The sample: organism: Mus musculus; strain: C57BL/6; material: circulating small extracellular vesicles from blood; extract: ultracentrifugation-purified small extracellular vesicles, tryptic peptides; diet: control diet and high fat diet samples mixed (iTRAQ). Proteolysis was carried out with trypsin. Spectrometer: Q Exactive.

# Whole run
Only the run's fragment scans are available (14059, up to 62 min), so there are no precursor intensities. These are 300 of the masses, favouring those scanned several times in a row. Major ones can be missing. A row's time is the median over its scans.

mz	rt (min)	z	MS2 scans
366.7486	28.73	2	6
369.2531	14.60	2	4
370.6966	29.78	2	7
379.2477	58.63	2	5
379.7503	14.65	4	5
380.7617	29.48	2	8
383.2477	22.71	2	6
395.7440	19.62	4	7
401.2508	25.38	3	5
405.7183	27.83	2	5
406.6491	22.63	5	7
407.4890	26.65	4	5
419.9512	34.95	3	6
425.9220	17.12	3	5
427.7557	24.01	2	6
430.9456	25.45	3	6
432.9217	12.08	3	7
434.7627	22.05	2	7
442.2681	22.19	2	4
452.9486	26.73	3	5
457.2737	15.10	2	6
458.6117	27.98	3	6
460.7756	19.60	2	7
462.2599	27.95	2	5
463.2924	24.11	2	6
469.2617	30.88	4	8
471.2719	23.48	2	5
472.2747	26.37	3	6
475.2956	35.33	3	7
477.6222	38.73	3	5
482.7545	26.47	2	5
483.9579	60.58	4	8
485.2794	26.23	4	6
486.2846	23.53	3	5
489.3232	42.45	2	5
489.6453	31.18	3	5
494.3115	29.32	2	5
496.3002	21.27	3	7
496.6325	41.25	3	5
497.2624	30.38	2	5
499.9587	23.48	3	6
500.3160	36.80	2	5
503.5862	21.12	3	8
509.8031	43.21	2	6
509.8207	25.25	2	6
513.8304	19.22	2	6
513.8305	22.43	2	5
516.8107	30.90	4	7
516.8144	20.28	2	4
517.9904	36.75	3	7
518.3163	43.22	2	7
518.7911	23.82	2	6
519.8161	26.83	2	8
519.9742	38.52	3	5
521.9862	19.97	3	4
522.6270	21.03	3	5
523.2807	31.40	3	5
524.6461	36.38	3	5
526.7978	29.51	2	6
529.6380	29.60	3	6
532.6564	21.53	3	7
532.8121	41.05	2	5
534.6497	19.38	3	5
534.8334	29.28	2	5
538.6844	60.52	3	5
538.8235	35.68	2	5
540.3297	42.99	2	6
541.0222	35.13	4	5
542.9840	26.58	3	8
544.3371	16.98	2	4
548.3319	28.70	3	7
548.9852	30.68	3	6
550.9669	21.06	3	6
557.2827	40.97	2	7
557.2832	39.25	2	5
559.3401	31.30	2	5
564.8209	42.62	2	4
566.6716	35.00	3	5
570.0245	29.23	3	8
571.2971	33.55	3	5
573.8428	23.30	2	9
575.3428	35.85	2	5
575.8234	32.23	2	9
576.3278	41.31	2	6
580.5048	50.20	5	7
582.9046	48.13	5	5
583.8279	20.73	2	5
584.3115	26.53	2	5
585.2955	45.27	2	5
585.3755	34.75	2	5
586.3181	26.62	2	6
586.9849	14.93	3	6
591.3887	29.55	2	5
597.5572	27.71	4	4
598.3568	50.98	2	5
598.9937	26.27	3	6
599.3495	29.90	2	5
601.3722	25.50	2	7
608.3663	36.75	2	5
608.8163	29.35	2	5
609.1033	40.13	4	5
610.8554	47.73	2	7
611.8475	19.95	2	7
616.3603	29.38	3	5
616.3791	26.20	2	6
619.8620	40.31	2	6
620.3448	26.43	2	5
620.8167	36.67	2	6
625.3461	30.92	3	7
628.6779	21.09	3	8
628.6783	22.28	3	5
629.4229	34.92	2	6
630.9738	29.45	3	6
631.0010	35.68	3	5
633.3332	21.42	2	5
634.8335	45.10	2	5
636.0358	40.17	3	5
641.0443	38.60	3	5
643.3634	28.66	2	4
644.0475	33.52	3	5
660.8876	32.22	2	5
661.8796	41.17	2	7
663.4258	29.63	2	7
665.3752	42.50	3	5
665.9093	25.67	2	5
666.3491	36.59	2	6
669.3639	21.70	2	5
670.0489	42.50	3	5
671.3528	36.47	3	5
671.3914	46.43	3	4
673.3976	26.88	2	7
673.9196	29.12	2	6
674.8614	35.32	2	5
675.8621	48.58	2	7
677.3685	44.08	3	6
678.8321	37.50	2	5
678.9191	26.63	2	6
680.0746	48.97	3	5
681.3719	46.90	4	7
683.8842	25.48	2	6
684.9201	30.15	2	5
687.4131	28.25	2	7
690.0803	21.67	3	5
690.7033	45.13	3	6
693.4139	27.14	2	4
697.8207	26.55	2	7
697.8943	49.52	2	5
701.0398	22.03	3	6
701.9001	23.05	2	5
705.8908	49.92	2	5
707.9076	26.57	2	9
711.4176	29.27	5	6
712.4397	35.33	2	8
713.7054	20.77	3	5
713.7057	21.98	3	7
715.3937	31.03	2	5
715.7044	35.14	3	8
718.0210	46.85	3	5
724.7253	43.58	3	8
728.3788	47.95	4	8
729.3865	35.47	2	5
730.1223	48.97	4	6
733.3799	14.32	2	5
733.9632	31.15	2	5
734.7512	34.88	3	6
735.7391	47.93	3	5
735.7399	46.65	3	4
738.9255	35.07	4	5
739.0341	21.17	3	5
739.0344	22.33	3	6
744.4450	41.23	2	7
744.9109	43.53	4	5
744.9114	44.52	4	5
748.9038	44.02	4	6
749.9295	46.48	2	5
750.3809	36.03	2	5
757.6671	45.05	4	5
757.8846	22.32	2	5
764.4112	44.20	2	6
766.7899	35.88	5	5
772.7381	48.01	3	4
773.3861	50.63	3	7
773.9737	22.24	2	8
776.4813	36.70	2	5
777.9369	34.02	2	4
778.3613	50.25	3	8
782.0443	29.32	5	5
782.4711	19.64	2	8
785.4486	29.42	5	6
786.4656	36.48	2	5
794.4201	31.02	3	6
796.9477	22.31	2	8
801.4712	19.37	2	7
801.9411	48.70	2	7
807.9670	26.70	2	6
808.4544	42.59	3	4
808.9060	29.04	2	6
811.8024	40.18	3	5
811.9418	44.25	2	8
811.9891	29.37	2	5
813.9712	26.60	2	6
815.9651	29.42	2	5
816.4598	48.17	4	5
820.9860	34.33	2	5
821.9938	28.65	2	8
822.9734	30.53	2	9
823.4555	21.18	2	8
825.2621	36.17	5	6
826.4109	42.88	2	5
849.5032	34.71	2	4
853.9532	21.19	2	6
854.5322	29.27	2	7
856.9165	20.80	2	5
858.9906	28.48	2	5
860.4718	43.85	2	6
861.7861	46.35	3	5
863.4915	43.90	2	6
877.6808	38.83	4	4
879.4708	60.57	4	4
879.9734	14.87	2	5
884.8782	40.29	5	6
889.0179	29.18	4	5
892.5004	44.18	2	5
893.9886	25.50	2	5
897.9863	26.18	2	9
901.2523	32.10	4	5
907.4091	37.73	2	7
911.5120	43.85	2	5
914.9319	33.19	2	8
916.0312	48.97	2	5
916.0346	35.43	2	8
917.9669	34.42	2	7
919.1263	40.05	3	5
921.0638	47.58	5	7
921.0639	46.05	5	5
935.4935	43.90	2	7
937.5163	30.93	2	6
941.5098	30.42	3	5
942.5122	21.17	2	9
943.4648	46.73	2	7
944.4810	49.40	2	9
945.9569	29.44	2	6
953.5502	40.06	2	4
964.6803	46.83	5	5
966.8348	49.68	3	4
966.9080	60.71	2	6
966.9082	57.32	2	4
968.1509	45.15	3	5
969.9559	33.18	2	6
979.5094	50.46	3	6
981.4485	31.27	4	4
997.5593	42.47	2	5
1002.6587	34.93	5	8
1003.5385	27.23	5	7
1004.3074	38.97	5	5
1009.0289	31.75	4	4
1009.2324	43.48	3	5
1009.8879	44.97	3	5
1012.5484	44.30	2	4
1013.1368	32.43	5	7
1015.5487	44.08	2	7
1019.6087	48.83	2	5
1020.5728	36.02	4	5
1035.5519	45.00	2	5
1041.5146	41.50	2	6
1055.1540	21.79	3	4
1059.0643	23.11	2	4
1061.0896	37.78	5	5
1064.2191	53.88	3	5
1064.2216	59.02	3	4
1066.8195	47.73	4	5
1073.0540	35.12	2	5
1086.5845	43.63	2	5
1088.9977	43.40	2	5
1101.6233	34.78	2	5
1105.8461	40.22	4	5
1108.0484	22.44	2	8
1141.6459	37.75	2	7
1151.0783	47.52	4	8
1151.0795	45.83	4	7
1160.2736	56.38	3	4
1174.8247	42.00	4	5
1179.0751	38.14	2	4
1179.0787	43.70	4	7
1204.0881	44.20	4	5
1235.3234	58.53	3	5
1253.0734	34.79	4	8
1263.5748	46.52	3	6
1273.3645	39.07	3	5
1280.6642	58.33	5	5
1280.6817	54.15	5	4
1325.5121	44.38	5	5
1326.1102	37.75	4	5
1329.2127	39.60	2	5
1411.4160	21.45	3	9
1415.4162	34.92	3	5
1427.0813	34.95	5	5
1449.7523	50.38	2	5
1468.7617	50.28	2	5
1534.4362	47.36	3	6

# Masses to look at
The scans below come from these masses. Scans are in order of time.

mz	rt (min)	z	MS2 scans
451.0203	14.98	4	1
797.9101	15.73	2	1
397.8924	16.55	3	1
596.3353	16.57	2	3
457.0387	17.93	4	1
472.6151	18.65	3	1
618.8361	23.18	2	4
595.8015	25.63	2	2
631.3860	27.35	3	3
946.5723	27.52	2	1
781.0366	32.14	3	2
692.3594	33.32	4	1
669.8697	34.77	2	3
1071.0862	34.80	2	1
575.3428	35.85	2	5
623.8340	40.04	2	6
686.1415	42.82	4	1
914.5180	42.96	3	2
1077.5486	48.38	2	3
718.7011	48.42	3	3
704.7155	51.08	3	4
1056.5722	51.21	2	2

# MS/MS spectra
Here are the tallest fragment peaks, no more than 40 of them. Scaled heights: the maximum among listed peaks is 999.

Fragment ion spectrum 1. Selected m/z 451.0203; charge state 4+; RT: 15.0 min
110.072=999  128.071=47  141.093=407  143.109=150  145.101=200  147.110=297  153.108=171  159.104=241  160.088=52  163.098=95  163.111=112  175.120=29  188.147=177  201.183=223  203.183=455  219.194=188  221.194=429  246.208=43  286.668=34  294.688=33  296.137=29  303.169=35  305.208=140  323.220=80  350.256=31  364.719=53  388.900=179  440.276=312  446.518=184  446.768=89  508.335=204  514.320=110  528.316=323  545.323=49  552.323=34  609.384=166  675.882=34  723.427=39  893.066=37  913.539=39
Interpreted peaks: -
Best candidate: no confident match

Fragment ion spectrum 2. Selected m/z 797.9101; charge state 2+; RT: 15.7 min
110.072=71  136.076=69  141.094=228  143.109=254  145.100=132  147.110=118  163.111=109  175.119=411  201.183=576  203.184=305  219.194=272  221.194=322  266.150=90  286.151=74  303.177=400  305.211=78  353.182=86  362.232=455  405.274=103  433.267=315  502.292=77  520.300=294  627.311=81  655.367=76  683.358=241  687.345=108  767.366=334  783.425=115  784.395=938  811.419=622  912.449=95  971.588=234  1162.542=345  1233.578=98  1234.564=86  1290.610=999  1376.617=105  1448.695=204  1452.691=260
Interpreted peaks:
784.395,y7
811.419,b5
362.232,b1
175.119,y1
303.177,y2
1162.542,y10
767.366,y7-NH3
433.267,b2
520.300,b3
683.358,b4
783.425,a5
687.345,y6
405.274,a2
1233.578,y11
912.449,y8
266.150,int(PPA)
353.182,int(PPAS)
305.211,cleaved tag
502.292,b3-H2O
655.367,a4
286.151,y2-NH3
136.076,imm(Y)
Best candidate: [iTRAQ8plex]-GASYQPPASEQR
Confidence in the match: high, 99%
Alternatives: none close

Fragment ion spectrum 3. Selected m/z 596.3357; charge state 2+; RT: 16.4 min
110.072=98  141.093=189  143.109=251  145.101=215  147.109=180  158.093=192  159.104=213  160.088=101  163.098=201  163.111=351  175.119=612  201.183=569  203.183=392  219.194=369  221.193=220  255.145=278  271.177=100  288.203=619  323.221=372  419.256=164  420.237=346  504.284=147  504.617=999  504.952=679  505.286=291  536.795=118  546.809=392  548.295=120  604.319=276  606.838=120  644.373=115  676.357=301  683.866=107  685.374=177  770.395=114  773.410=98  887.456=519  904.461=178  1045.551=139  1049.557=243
Interpreted peaks:
288.203,y2
175.119,y1
676.357,b3
158.093,y1-NH3
904.461,b5
419.256,b1
548.295,b2
644.373,y5
271.177,y2-NH3
773.410,y6
Best candidate: [iTRAQ8plex]-NEQVEIR
Confidence in the match: high, 98%
Alternatives: none close

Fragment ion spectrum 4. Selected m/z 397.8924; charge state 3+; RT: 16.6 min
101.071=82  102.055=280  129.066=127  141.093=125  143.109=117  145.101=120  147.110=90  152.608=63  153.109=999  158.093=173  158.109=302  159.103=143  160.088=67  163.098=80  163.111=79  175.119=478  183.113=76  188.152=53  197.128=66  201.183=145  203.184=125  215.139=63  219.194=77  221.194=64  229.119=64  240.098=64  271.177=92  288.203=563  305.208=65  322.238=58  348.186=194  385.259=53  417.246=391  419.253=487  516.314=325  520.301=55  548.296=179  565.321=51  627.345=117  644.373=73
The same neutral mass as scan 3, at another charge and at about the same time. Recurring here: scan 3's b1, b2, y1, y2 and y5.
Interpreted peaks:
288.203,y2
419.253,b1
175.119,y1
417.246,y3
516.314,y4
102.055,imm(E)
548.296,b2
158.093,y1-NH3
627.345,y5-NH3
271.177,y2-NH3
101.071,imm(Q)
644.373,y5
229.119,int(VE)
520.301,a2
Best candidate: [iTRAQ8plex]-NEQVEIR
Confidence in the match: high, 99%
Alternatives: none close

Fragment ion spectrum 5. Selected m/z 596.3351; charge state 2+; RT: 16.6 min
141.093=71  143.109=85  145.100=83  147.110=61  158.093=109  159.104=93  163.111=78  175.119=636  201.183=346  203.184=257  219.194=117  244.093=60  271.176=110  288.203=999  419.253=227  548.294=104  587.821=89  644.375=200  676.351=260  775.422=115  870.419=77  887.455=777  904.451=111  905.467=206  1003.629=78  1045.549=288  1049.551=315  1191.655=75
Same neutral mass as scan 4, at another charge and at about the same time. Shared peaks include scan 4's b1, b2, y1, y2 and y5.
Interpreted peaks:
288.203,y2
887.455,b5-NH3
175.119,y1
676.351,b3
419.253,b1
644.375,y5
775.422,b4
904.451,b5
271.176,y2-NH3
158.093,y1-NH3
548.294,b2
587.821,prec-NH3 2+
1191.655,prec
Best candidate: [iTRAQ8plex]-NEQVEIR
Confidence in the match: high, 99%
Alternatives: none close

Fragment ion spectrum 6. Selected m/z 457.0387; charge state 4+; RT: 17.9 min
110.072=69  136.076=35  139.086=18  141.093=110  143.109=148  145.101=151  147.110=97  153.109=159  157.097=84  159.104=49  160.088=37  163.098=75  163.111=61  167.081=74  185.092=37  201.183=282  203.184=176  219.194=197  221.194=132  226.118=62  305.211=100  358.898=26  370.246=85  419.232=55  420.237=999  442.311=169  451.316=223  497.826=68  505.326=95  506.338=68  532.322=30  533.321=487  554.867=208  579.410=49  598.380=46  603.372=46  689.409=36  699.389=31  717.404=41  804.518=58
Interpreted peaks:
420.237,b1
533.321,b2
451.316,y1
554.867,y4 2+
442.311,y2 2+
305.211,cleaved tag
505.326,a2
370.246,y4 3+
157.097,int(PS-CO)
167.081,int(PS-H2O)
506.338,y3 2+
497.826,y3-NH3 2+
226.118,int(PQ)
598.380,y5 2+
717.404,b4
185.092,int(PS)
689.409,a4
699.389,b4-H2O
Best candidate: [iTRAQ8plex]-DLPSPQK[iTRAQ8plex]K[iTRAQ8plex]
Confidence in the match: high, 99%
Alternatives: none close

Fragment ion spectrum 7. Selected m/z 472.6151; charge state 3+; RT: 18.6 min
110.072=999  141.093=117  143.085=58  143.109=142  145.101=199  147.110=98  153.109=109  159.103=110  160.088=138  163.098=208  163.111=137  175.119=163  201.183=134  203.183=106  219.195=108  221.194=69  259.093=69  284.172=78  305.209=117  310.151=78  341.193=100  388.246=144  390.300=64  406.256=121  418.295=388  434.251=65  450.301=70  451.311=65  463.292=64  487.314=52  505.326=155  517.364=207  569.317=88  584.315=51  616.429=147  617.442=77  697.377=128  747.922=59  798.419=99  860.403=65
Interpreted peaks:
110.072,imm(H)
175.119,y1
505.326,b2
697.377,y7
406.256,b1
798.419,y8
569.317,y5
487.314,b2-H2O
Best candidate: [iTRAQ8plex]-TVLTGASGHLR
Confidence in the match: high, 99%
Alternatives: none close

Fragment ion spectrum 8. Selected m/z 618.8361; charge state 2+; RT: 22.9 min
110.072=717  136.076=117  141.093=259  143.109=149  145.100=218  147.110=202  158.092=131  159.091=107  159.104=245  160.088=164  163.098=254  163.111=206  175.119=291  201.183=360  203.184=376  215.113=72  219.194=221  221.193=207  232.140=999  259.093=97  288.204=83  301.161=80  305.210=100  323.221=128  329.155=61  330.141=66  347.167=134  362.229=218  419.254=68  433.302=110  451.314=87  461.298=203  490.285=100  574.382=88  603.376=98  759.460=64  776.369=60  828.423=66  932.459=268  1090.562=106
Interpreted peaks:
232.140,y2
175.119,y1
362.229,b1
461.298,b2
347.167,y3
158.092,y1-NH3
433.302,a2
305.210,cleaved tag
574.382,b3
215.113,y2-NH3
330.141,y3-NH3
759.460,b5
329.155,y3-H2O
776.369,y7
Best candidate: [iTRAQ8plex]-GVLQGMN[Deamidated]GR
Confidence in the match: high, 99%
Alternatives: none close

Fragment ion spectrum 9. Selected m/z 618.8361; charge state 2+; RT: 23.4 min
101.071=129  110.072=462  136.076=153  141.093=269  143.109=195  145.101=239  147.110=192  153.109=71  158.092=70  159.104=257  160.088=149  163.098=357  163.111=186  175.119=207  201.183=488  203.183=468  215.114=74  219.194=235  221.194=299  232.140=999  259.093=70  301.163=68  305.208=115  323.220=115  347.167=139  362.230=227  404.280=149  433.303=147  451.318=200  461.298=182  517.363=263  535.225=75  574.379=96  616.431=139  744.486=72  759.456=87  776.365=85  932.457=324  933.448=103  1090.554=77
The same precursor as scan 8. Recurring here: that scan's b1, b2, b3, b5, y1, y2, y3 and y7.
Interpreted peaks:
232.140,y2
362.230,b1
175.119,y1
461.298,b2
433.303,a2
347.167,y3
101.071,imm(Q)
305.208,cleaved tag
574.379,b3
759.456,b5
776.365,y7
535.225,y5
215.114,y2-NH3
158.092,y1-NH3
Best candidate: [iTRAQ8plex]-GVLQGMN[Deamidated]GR
Confidence in the match: high, 99%
Alternatives: none close

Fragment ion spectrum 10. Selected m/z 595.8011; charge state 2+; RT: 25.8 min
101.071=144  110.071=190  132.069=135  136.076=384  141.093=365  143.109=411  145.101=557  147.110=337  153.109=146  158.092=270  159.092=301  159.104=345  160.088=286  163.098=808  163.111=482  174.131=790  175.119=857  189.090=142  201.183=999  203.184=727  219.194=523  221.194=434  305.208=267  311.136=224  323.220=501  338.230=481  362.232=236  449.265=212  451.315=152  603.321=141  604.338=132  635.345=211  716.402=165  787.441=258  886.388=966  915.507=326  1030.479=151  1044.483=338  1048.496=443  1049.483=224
Interpreted peaks:
175.119,y1
136.076,imm(Y)
159.092,imm(W)
158.092,y1-NH3
362.232,b1
449.265,b2
635.345,b3
Best candidate: [iTRAQ8plex]-GSWYSMR
Confidence in the match: fairly high, 95%
Alternatives: none close

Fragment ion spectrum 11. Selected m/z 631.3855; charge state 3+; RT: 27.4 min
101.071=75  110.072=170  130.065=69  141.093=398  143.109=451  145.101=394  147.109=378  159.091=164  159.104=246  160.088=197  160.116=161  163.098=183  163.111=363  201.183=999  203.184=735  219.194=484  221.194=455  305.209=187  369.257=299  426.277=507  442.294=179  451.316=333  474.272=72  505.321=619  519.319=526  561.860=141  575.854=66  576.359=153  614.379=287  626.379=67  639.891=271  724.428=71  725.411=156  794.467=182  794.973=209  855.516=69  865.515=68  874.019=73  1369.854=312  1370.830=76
Interpreted peaks:
519.319,b3 2+
426.277,b2 2+
451.316,y1
369.257,b1 2+
614.379,y2
639.891,b5 2+
305.209,cleaved tag
159.091,imm(W)
725.411,y3-NH3
101.071,imm(Q)
724.428,y3-H2O
855.516,y4
575.854,b4 2+
Best candidate: [iTRAQ8plex]-K[iTRAQ8plex]NWIQYK[iTRAQ8plex]
Confidence in the match: high, 99%
Alternatives: none close

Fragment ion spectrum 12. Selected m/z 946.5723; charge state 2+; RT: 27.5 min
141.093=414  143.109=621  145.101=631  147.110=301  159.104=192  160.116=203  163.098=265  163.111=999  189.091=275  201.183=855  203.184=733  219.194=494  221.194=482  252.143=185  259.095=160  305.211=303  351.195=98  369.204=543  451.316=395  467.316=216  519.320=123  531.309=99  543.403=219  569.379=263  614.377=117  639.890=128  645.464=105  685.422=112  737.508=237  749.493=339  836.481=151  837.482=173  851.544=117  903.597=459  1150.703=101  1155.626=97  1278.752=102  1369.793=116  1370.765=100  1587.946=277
Same neutral mass as scan 11, at another charge and at about the same time. Shared peaks include that scan's b5 2+, y1 and y2.
Interpreted peaks:
451.316,y1
305.211,cleaved tag
737.508,b1
639.890,b5 2+
614.377,y2
851.544,b2
1278.752,b5
1150.703,b4
1155.626,y6
Best candidate: [iTRAQ8plex]-K[iTRAQ8plex]NWIQYK[iTRAQ8plex]
Confidence in the match: fairly high, 90%
Alternatives: none close

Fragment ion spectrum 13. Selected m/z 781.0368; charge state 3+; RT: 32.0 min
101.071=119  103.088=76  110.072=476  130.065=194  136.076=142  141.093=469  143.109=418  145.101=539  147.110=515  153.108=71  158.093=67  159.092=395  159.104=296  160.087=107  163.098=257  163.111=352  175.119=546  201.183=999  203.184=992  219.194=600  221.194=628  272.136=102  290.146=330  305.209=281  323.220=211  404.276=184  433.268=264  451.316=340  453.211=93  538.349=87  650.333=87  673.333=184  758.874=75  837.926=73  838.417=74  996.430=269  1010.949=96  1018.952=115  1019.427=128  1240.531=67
Interpreted peaks:
175.119,y1
159.092,imm(W)
290.146,y2
996.430,y8
433.268,b1
673.333,b6 2+
136.076,imm(Y)
101.071,imm(Q)
272.136,y2-H2O
453.211,y3
758.874,b9 2+
158.093,y1-NH3
Best candidate: [+304.2054]-QC[+45.9877]SK[+304.2054]EDGGGWWYN[+0.9840]R
Confidence in the match: medium, 75%
Alternatives: none close

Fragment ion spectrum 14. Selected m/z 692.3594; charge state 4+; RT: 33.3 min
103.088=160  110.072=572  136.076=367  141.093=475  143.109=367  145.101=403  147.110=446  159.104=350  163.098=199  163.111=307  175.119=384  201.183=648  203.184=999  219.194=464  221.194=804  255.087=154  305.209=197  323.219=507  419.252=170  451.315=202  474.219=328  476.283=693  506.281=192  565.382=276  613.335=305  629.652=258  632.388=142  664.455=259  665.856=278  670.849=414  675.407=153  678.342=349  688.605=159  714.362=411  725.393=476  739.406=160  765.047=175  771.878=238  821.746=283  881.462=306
Interpreted peaks:
476.283,y4
714.362,b9 2+
175.119,y1
678.342,y6
881.462,b5
613.335,y8 2+
305.209,cleaved tag
506.281,b2
419.252,b1
Best candidate: [iTRAQ8plex]-NSLFDFQRN[Deamidated]NK[iTRAQ8plex]DSN[Deamidated]SLTR
Confidence in the match: low, 50%
Alternatives: [iTRAQ8plex]-NSLFDFQRNN[Deamidated]K[iTRAQ8plex]DSN[Deamidated]SLTR (very low, 30%); [iTRAQ8plex]-NSLFDFQ[Deamidated]RNNK[iTRAQ8plex]DSN[Deamidated]SLTR (very low, 5%)

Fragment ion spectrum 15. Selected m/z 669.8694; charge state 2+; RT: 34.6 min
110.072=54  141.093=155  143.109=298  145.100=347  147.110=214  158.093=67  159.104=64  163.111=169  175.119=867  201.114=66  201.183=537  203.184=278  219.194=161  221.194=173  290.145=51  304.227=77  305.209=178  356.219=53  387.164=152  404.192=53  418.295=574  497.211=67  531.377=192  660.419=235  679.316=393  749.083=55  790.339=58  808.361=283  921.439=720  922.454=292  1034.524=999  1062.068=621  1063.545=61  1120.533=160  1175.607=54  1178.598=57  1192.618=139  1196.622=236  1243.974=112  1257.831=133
Interpreted peaks:
175.119,y1
921.439,y7
418.295,b1
679.316,y5
808.361,y6
660.419,b3
531.377,b2
387.164,y3-NH3
158.093,y1-NH3
790.339,y6-H2O
404.192,y3
290.145,y2
Best candidate: [iTRAQ8plex]-LLEFQNDR
Confidence in the match: high, 99%
Alternatives: none close

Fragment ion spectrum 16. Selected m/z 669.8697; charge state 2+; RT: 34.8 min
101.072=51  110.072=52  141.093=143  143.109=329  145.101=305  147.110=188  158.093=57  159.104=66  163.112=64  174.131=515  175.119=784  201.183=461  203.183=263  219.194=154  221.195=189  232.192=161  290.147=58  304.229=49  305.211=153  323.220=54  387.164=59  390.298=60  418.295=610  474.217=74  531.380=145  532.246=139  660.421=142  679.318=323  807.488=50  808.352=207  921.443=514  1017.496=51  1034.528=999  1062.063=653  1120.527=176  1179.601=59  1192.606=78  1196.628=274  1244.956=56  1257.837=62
The same precursor as scan 15 and at about the same time. Shared peaks include scan 15's b1, b2, b3, y1, y2, y5, y6 and y7.
Interpreted peaks:
175.119,y1
418.295,b1
921.443,y7
679.318,y5
808.352,y6
305.211,cleaved tag
531.380,b2
660.421,b3
532.246,y4
390.298,a1
387.164,y3-NH3
290.147,y2
158.093,y1-NH3
101.072,imm(Q)
807.488,b4
Best candidate: [iTRAQ8plex]-LLEFQNDR
Confidence in the match: high, 99%
Alternatives: none close

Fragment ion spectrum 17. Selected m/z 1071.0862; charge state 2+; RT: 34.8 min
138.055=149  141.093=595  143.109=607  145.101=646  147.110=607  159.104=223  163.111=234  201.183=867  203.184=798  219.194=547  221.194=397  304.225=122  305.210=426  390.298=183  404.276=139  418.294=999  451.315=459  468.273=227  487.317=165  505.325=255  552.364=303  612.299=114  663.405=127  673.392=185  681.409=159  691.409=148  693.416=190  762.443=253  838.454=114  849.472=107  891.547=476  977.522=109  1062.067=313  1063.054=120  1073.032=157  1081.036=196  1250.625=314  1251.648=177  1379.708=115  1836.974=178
Interpreted peaks:
418.294,b1
891.547,y5
451.315,y1
305.210,cleaved tag
1250.625,b9
1062.067,prec-H2O 2+
552.364,y2
505.325,b2
762.443,b4
673.392,b3-H2O
390.298,a1
487.317,b2-H2O
681.409,y3
691.409,b3
663.405,a3
1379.708,y10
977.522,b6
849.472,b5
Best candidate: [iTRAQ8plex]-ISWASQSGEPLETK[iTRAQ8plex]
Confidence in the match: high, 99%
Alternatives: none close

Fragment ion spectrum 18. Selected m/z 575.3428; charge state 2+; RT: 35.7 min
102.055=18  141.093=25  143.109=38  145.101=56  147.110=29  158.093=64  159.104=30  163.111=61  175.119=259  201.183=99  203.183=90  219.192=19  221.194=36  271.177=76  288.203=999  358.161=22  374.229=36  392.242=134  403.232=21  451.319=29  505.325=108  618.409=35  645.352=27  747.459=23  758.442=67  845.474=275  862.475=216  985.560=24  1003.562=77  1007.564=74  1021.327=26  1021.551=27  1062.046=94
Interpreted peaks:
288.203,y2
175.119,y1
862.475,b5
392.242,b1
505.325,b2
271.177,y2-NH3
758.442,y6
158.093,y1-NH3
618.409,b3
645.352,y5
747.459,b4
358.161,int(LED)
403.232,y3
102.055,imm(E)
Best candidate: [iTRAQ8plex]-SILEDLR
Confidence in the match: high, 99%
Alternatives: none close

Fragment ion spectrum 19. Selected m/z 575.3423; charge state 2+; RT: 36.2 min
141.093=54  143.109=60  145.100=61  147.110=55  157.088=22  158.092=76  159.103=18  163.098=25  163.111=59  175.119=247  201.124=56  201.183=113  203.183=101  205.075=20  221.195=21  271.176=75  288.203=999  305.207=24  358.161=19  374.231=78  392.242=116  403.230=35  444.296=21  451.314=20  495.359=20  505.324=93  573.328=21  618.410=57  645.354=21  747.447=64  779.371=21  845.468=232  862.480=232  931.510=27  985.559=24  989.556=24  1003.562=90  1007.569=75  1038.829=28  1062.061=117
Same precursor as scan 18. Shared peaks include that scan's b2, b3, b4, b5, y1, y2, y3 and y5.
Interpreted peaks:
288.203,y2
175.119,y1
862.480,b5
392.242,b1
505.324,b2
158.092,y1-NH3
271.176,y2-NH3
747.447,b4
618.410,b3
403.230,y3
645.354,y5
358.161,int(LED)
Best candidate: [iTRAQ8plex]-SILEDLR
Confidence in the match: high, 99%
Alternatives: none close

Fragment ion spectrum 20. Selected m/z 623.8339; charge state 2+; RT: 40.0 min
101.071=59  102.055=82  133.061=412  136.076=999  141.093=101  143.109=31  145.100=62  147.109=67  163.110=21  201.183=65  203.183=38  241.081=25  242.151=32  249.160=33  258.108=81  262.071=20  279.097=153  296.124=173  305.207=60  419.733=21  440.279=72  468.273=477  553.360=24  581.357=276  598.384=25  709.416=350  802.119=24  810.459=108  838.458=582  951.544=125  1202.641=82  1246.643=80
Interpreted peaks: -
Best candidate: unidentified

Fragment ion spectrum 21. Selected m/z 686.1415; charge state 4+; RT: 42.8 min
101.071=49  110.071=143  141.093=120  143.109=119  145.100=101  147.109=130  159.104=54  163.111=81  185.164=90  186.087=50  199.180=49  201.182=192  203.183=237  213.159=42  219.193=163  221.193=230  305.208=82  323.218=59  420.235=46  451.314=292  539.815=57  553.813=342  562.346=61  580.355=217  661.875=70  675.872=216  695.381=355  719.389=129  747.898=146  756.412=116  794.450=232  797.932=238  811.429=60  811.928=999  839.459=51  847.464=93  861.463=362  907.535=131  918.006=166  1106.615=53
Interpreted peaks:
811.928,b12 2+
861.463,b13 2+
695.381,y3
553.813,b7 2+
451.314,y1
794.450,y4
580.355,y2
675.872,b9 2+
918.006,b14 2+
747.898,b11 2+
907.535,y5
719.389,b10 2+
185.164,int(VL-CO)
305.208,cleaved tag
562.346,y2-H2O
1106.615,b7
839.459,b4
186.087,int(GQ)
101.071,imm(Q)
420.235,b4 2+
213.159,int(VL)
Best candidate: [iTRAQ8plex]-TNYRPGLPFSGQVLLVDEK[iTRAQ8plex]
Confidence in the match: high, 99%
Alternatives: none close

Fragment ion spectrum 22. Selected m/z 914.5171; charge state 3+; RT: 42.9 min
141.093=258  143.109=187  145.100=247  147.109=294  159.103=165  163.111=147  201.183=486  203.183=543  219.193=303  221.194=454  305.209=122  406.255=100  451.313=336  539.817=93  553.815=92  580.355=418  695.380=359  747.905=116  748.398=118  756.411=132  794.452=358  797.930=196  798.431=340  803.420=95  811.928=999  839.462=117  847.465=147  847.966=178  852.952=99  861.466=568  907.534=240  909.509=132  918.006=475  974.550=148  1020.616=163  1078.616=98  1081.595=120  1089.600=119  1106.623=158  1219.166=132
Same neutral mass as scan 21, in a different charge state and at about the same time. The peaks in common include scan 21's b12 2+, b13 2+, b14 2+, y1, y2, y3, y4 and y5.
Interpreted peaks:
811.928,b12 2+
861.466,b13 2+
918.006,b14 2+
580.355,y2
695.380,y3
794.452,y4
451.313,y1
907.534,y5
1020.616,y6
1106.623,b7
974.550,b15 2+
305.209,cleaved tag
1081.595,b17 2+
1089.600,b7-NH3
839.462,b4
747.905,b11 2+
406.255,b1
852.952,b13-NH3 2+
803.420,b12-NH3 2+
553.815,b7 2+
Best candidate: [iTRAQ8plex]-TNYRPGLPFSGQVLLVDEK[iTRAQ8plex]
Confidence in the match: high, 99%
Alternatives: none close

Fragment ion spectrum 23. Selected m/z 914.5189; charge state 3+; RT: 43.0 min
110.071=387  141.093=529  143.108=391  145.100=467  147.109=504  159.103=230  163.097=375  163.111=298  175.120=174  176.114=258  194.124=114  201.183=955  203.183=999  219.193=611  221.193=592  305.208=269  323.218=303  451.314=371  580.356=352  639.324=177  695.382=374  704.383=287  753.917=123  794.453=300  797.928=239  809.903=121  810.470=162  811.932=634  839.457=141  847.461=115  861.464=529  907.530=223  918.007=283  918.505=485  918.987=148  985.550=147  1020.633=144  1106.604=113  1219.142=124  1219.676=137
The same neutral mass as scan 21, at another charge and at about the same time. The peaks in common include scan 21's b12 2+, b13 2+, b14 2+, y1, y2, y3, y4 and y5.
Interpreted peaks:
811.932,b12 2+
861.464,b13 2+
918.505,b5-H2O
695.382,y3
451.314,y1
580.356,y2
794.453,y4
918.007,b14 2+
305.208,cleaved tag
907.530,y5
1020.633,y6
839.457,b4
1106.604,b7
Best candidate: [iTRAQ8plex]-TNYRPGLPFSGQVLLVDEK[iTRAQ8plex]
Confidence in the match: high, 99%
Alternatives: none close

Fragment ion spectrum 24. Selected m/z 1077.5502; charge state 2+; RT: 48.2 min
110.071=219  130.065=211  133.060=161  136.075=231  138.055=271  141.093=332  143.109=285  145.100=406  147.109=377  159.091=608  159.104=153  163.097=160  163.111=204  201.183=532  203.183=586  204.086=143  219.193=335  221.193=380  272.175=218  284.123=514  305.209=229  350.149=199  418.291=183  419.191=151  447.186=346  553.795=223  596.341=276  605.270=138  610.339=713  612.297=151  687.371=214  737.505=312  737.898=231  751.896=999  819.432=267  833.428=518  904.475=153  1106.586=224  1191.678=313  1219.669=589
Interpreted peaks:
751.896,b8 2+
159.091,imm(W)
1219.669,b5
833.428,b9 2+
284.123,int(PGE)
447.186,int(PGEY)
1191.678,a5
737.505,b1
136.075,imm(Y)
305.209,cleaved tag
1106.586,b4
687.371,b7 2+
133.060,y1
Best candidate: [+304.2054]-K[+304.2054]YC[+45.9877]GLPGEYWLGN
Confidence in the match: fairly high, 85%
Alternatives: none close

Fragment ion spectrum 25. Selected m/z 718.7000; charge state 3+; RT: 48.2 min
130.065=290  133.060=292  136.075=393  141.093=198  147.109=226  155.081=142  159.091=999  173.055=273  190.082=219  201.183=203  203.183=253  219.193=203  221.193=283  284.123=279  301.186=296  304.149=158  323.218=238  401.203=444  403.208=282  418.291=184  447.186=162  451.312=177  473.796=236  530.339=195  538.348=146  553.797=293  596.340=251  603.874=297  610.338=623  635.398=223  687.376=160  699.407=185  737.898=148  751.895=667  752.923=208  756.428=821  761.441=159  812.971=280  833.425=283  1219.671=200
Same neutral mass as scan 24, in a different charge state and at about the same time. The peaks in common include scan 24's b5, b7 2+, b8 2+, b9 2+ and y1.
Interpreted peaks:
159.091,imm(W)
751.895,b8 2+
610.338,b5 2+
136.075,imm(Y)
553.797,b4 2+
133.060,y1
833.425,b9 2+
284.123,int(PGE)
173.055,y2-NH3
190.082,y2
1219.671,b5
447.186,int(PGEY)
687.376,b7 2+
Best candidate: [+304.2054]-K[+304.2054]YC[+45.9877]GLPGEYWLGN
Confidence in the match: fairly high, 85%
Alternatives: none close

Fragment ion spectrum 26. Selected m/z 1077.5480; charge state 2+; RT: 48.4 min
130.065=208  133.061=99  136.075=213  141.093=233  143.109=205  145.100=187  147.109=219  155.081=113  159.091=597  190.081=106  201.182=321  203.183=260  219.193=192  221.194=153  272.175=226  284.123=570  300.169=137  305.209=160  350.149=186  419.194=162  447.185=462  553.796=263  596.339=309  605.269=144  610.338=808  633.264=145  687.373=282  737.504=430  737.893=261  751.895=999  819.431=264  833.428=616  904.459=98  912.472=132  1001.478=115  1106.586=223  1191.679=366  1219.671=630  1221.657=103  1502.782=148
The same neutral mass as scan 25, in a different charge state and at about the same time. The peaks in common include scan 25's b5, b7 2+, b8 2+, b9 2+, y1 and y2.
Interpreted peaks:
751.895,b8 2+
1219.671,b5
833.428,b9 2+
159.091,imm(W)
284.123,int(PGE)
447.185,int(PGEY)
737.504,b1
1191.679,a5
687.373,b7 2+
1106.586,b4
136.075,imm(Y)
305.209,cleaved tag
1502.782,b8
633.264,int(PGEYW)
190.081,y2
133.061,y1
Best candidate: [+304.2054]-K[+304.2054]YC[+45.9877]GLPGEYWLGN
Confidence in the match: fairly high, 90%
Alternatives: none close

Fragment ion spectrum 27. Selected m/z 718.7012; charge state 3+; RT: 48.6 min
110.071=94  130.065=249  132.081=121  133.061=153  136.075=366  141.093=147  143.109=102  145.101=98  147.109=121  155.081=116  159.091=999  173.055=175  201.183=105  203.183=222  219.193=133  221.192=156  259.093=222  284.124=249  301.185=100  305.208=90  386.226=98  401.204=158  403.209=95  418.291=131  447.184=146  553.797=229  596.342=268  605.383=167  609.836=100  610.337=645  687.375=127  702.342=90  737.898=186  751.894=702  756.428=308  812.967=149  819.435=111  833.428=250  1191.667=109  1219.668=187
The same neutral mass as scan 26, at another charge and at about the same time. Recurring here: that scan's b5, b7 2+, b8 2+, b9 2+ and y1.
Interpreted peaks:
159.091,imm(W)
751.894,b8 2+
610.337,b5 2+
136.075,imm(Y)
833.428,b9 2+
284.124,int(PGE)
553.797,b4 2+
1219.668,b5
173.055,y2-NH3
133.061,y1
447.184,int(PGEY)
687.375,b7 2+
155.081,int(PG)
1191.667,a5
305.208,cleaved tag
Best candidate: [+304.2054]-K[+304.2054]YC[+45.9877]GLPGEYWLGN
Confidence in the match: medium, 75%
Alternatives: none close

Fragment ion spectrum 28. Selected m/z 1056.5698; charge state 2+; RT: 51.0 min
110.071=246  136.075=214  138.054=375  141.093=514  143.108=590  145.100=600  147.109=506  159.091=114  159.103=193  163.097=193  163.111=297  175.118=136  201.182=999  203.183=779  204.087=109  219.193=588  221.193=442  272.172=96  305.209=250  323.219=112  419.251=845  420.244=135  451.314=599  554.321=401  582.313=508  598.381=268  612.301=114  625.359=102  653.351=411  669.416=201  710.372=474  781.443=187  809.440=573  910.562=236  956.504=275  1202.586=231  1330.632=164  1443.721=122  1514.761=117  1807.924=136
Interpreted peaks:
419.251,b1
451.314,y1
809.440,b5
582.313,b2
710.372,b4
653.351,b3
554.321,a2
956.504,b6
598.381,y2
305.209,cleaved tag
910.562,y6
1202.586,b8
136.075,imm(Y)
669.416,y3
781.443,a5
1330.632,b10
1443.721,b11
1514.761,b12
625.359,a3
Best candidate: [iTRAQ8plex]-NYAGVFMDAGLAFK[iTRAQ8plex]
Confidence in the match: high, 99%
Alternatives: none close

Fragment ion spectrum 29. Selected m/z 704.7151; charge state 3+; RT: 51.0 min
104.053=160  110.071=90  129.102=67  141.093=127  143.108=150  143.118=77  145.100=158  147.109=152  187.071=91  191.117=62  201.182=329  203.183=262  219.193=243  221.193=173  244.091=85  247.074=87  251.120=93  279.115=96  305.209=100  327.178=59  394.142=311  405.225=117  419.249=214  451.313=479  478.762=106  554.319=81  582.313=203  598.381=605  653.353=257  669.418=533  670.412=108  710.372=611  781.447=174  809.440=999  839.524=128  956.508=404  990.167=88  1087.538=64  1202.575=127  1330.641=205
Same neutral mass as scan 28, in a different charge state and at about the same time. The peaks in common include that scan's b4, b5, b6, b8, b10, y1, y2 and y3.
Interpreted peaks:
809.440,b5
710.372,b4
598.381,y2
669.418,y3
451.313,y1
956.508,b6
394.142,int(FMD)
653.353,b3
419.249,b1
1330.641,b10
582.313,b2
781.447,a5
104.053,imm(M)
839.524,y5
1202.575,b8
305.209,cleaved tag
279.115,int(FM)
251.120,int(FM-CO)
187.071,int(DA)
247.074,int(MD)
244.091,int(DAG)
554.319,a2
1087.538,b7
Best candidate: [iTRAQ8plex]-NYAGVFMDAGLAFK[iTRAQ8plex]
Confidence in the match: high, 99%
Alternatives: none close

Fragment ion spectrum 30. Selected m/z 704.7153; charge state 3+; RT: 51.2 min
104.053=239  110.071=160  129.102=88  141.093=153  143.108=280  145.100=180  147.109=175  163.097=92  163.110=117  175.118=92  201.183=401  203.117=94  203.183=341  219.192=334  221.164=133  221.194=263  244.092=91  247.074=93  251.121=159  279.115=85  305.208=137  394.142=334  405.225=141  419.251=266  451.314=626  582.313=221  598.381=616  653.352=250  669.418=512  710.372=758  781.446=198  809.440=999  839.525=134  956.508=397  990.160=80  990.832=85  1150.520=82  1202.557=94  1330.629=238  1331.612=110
Same precursor as scan 29 and at about the same time. The peaks in common include that scan's b4, b5, b6, b10, y1, y2, y3 and y5.
Interpreted peaks:
809.440,b5
710.372,b4
451.314,y1
598.381,y2
669.418,y3
956.508,b6
394.142,int(FMD)
419.251,b1
653.352,b3
104.053,imm(M)
1330.629,b10
582.313,b2
781.446,a5
251.121,int(FM-CO)
305.208,cleaved tag
839.525,y5
247.074,int(MD)
244.092,int(DAG)
279.115,int(FM)
Best candidate: [iTRAQ8plex]-NYAGVFMDAGLAFK[iTRAQ8plex]
Confidence in the match: high, 99%
Alternatives: none close

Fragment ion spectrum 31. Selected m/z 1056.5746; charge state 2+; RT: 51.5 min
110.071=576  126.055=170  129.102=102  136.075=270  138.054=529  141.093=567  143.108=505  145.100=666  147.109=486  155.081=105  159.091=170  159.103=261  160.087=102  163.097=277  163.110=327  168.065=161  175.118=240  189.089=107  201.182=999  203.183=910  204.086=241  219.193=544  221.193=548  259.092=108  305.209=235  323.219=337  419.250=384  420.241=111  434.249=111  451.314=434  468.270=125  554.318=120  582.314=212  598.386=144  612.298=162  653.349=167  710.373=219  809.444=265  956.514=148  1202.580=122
Same precursor as scan 28. Recurring here: scan 28's b2, b3, b4, b5, b6, b8, y1 and y2.
Interpreted peaks:
451.314,y1
419.250,b1
136.075,imm(Y)
809.444,b5
305.209,cleaved tag
710.373,b4
582.314,b2
653.349,b3
956.514,b6
598.386,y2
1202.580,b8
554.318,a2
Best candidate: [iTRAQ8plex]-NYAGVFMDAGLAFK[iTRAQ8plex]
Confidence in the match: high, 99%
Alternatives: none close

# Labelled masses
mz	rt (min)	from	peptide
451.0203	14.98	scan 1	no label
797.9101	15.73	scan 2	[iTRAQ8plex]-GASYQPPASEQR
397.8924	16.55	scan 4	[iTRAQ8plex]-NEQVEIR
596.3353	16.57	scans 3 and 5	[iTRAQ8plex]-NEQVEIR
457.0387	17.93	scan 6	[iTRAQ8plex]-DLPSPQK[iTRAQ8plex]K[iTRAQ8plex]
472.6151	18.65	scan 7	[iTRAQ8plex]-TVLTGASGHLR
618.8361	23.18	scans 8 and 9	[iTRAQ8plex]-GVLQGMN[Deamidated]GR
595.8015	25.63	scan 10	[iTRAQ8plex]-GSWYSMR
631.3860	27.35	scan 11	[iTRAQ8plex]-K[iTRAQ8plex]NWIQYK[iTRAQ8plex]
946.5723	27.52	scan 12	[iTRAQ8plex]-K[iTRAQ8plex]NWIQYK[iTRAQ8plex]
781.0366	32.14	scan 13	[+304.2054]-QC[+45.9877]SK[+304.2054]EDGGGWWYN[+0.9840]R (uncertain)
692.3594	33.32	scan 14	[iTRAQ8plex]-NSLFDFQRN[Deamidated]NK[iTRAQ8plex]DSN[Deamidated]SLTR (site uncertain)
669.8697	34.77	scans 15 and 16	[iTRAQ8plex]-LLEFQNDR
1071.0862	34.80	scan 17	[iTRAQ8plex]-ISWASQSGEPLETK[iTRAQ8plex]
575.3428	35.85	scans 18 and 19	[iTRAQ8plex]-SILEDLR
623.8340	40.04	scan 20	no label
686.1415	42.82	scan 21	[iTRAQ8plex]-TNYRPGLPFSGQVLLVDEK[iTRAQ8plex]
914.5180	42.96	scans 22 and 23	[iTRAQ8plex]-TNYRPGLPFSGQVLLVDEK[iTRAQ8plex]
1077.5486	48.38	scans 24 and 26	[+304.2054]-K[+304.2054]YC[+45.9877]GLPGEYWLGN
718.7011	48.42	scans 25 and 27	[+304.2054]-K[+304.2054]YC[+45.9877]GLPGEYWLGN
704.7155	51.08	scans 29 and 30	[iTRAQ8plex]-NYAGVFMDAGLAFK[iTRAQ8plex]
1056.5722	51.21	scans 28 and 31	[iTRAQ8plex]-NYAGVFMDAGLAFK[iTRAQ8plex]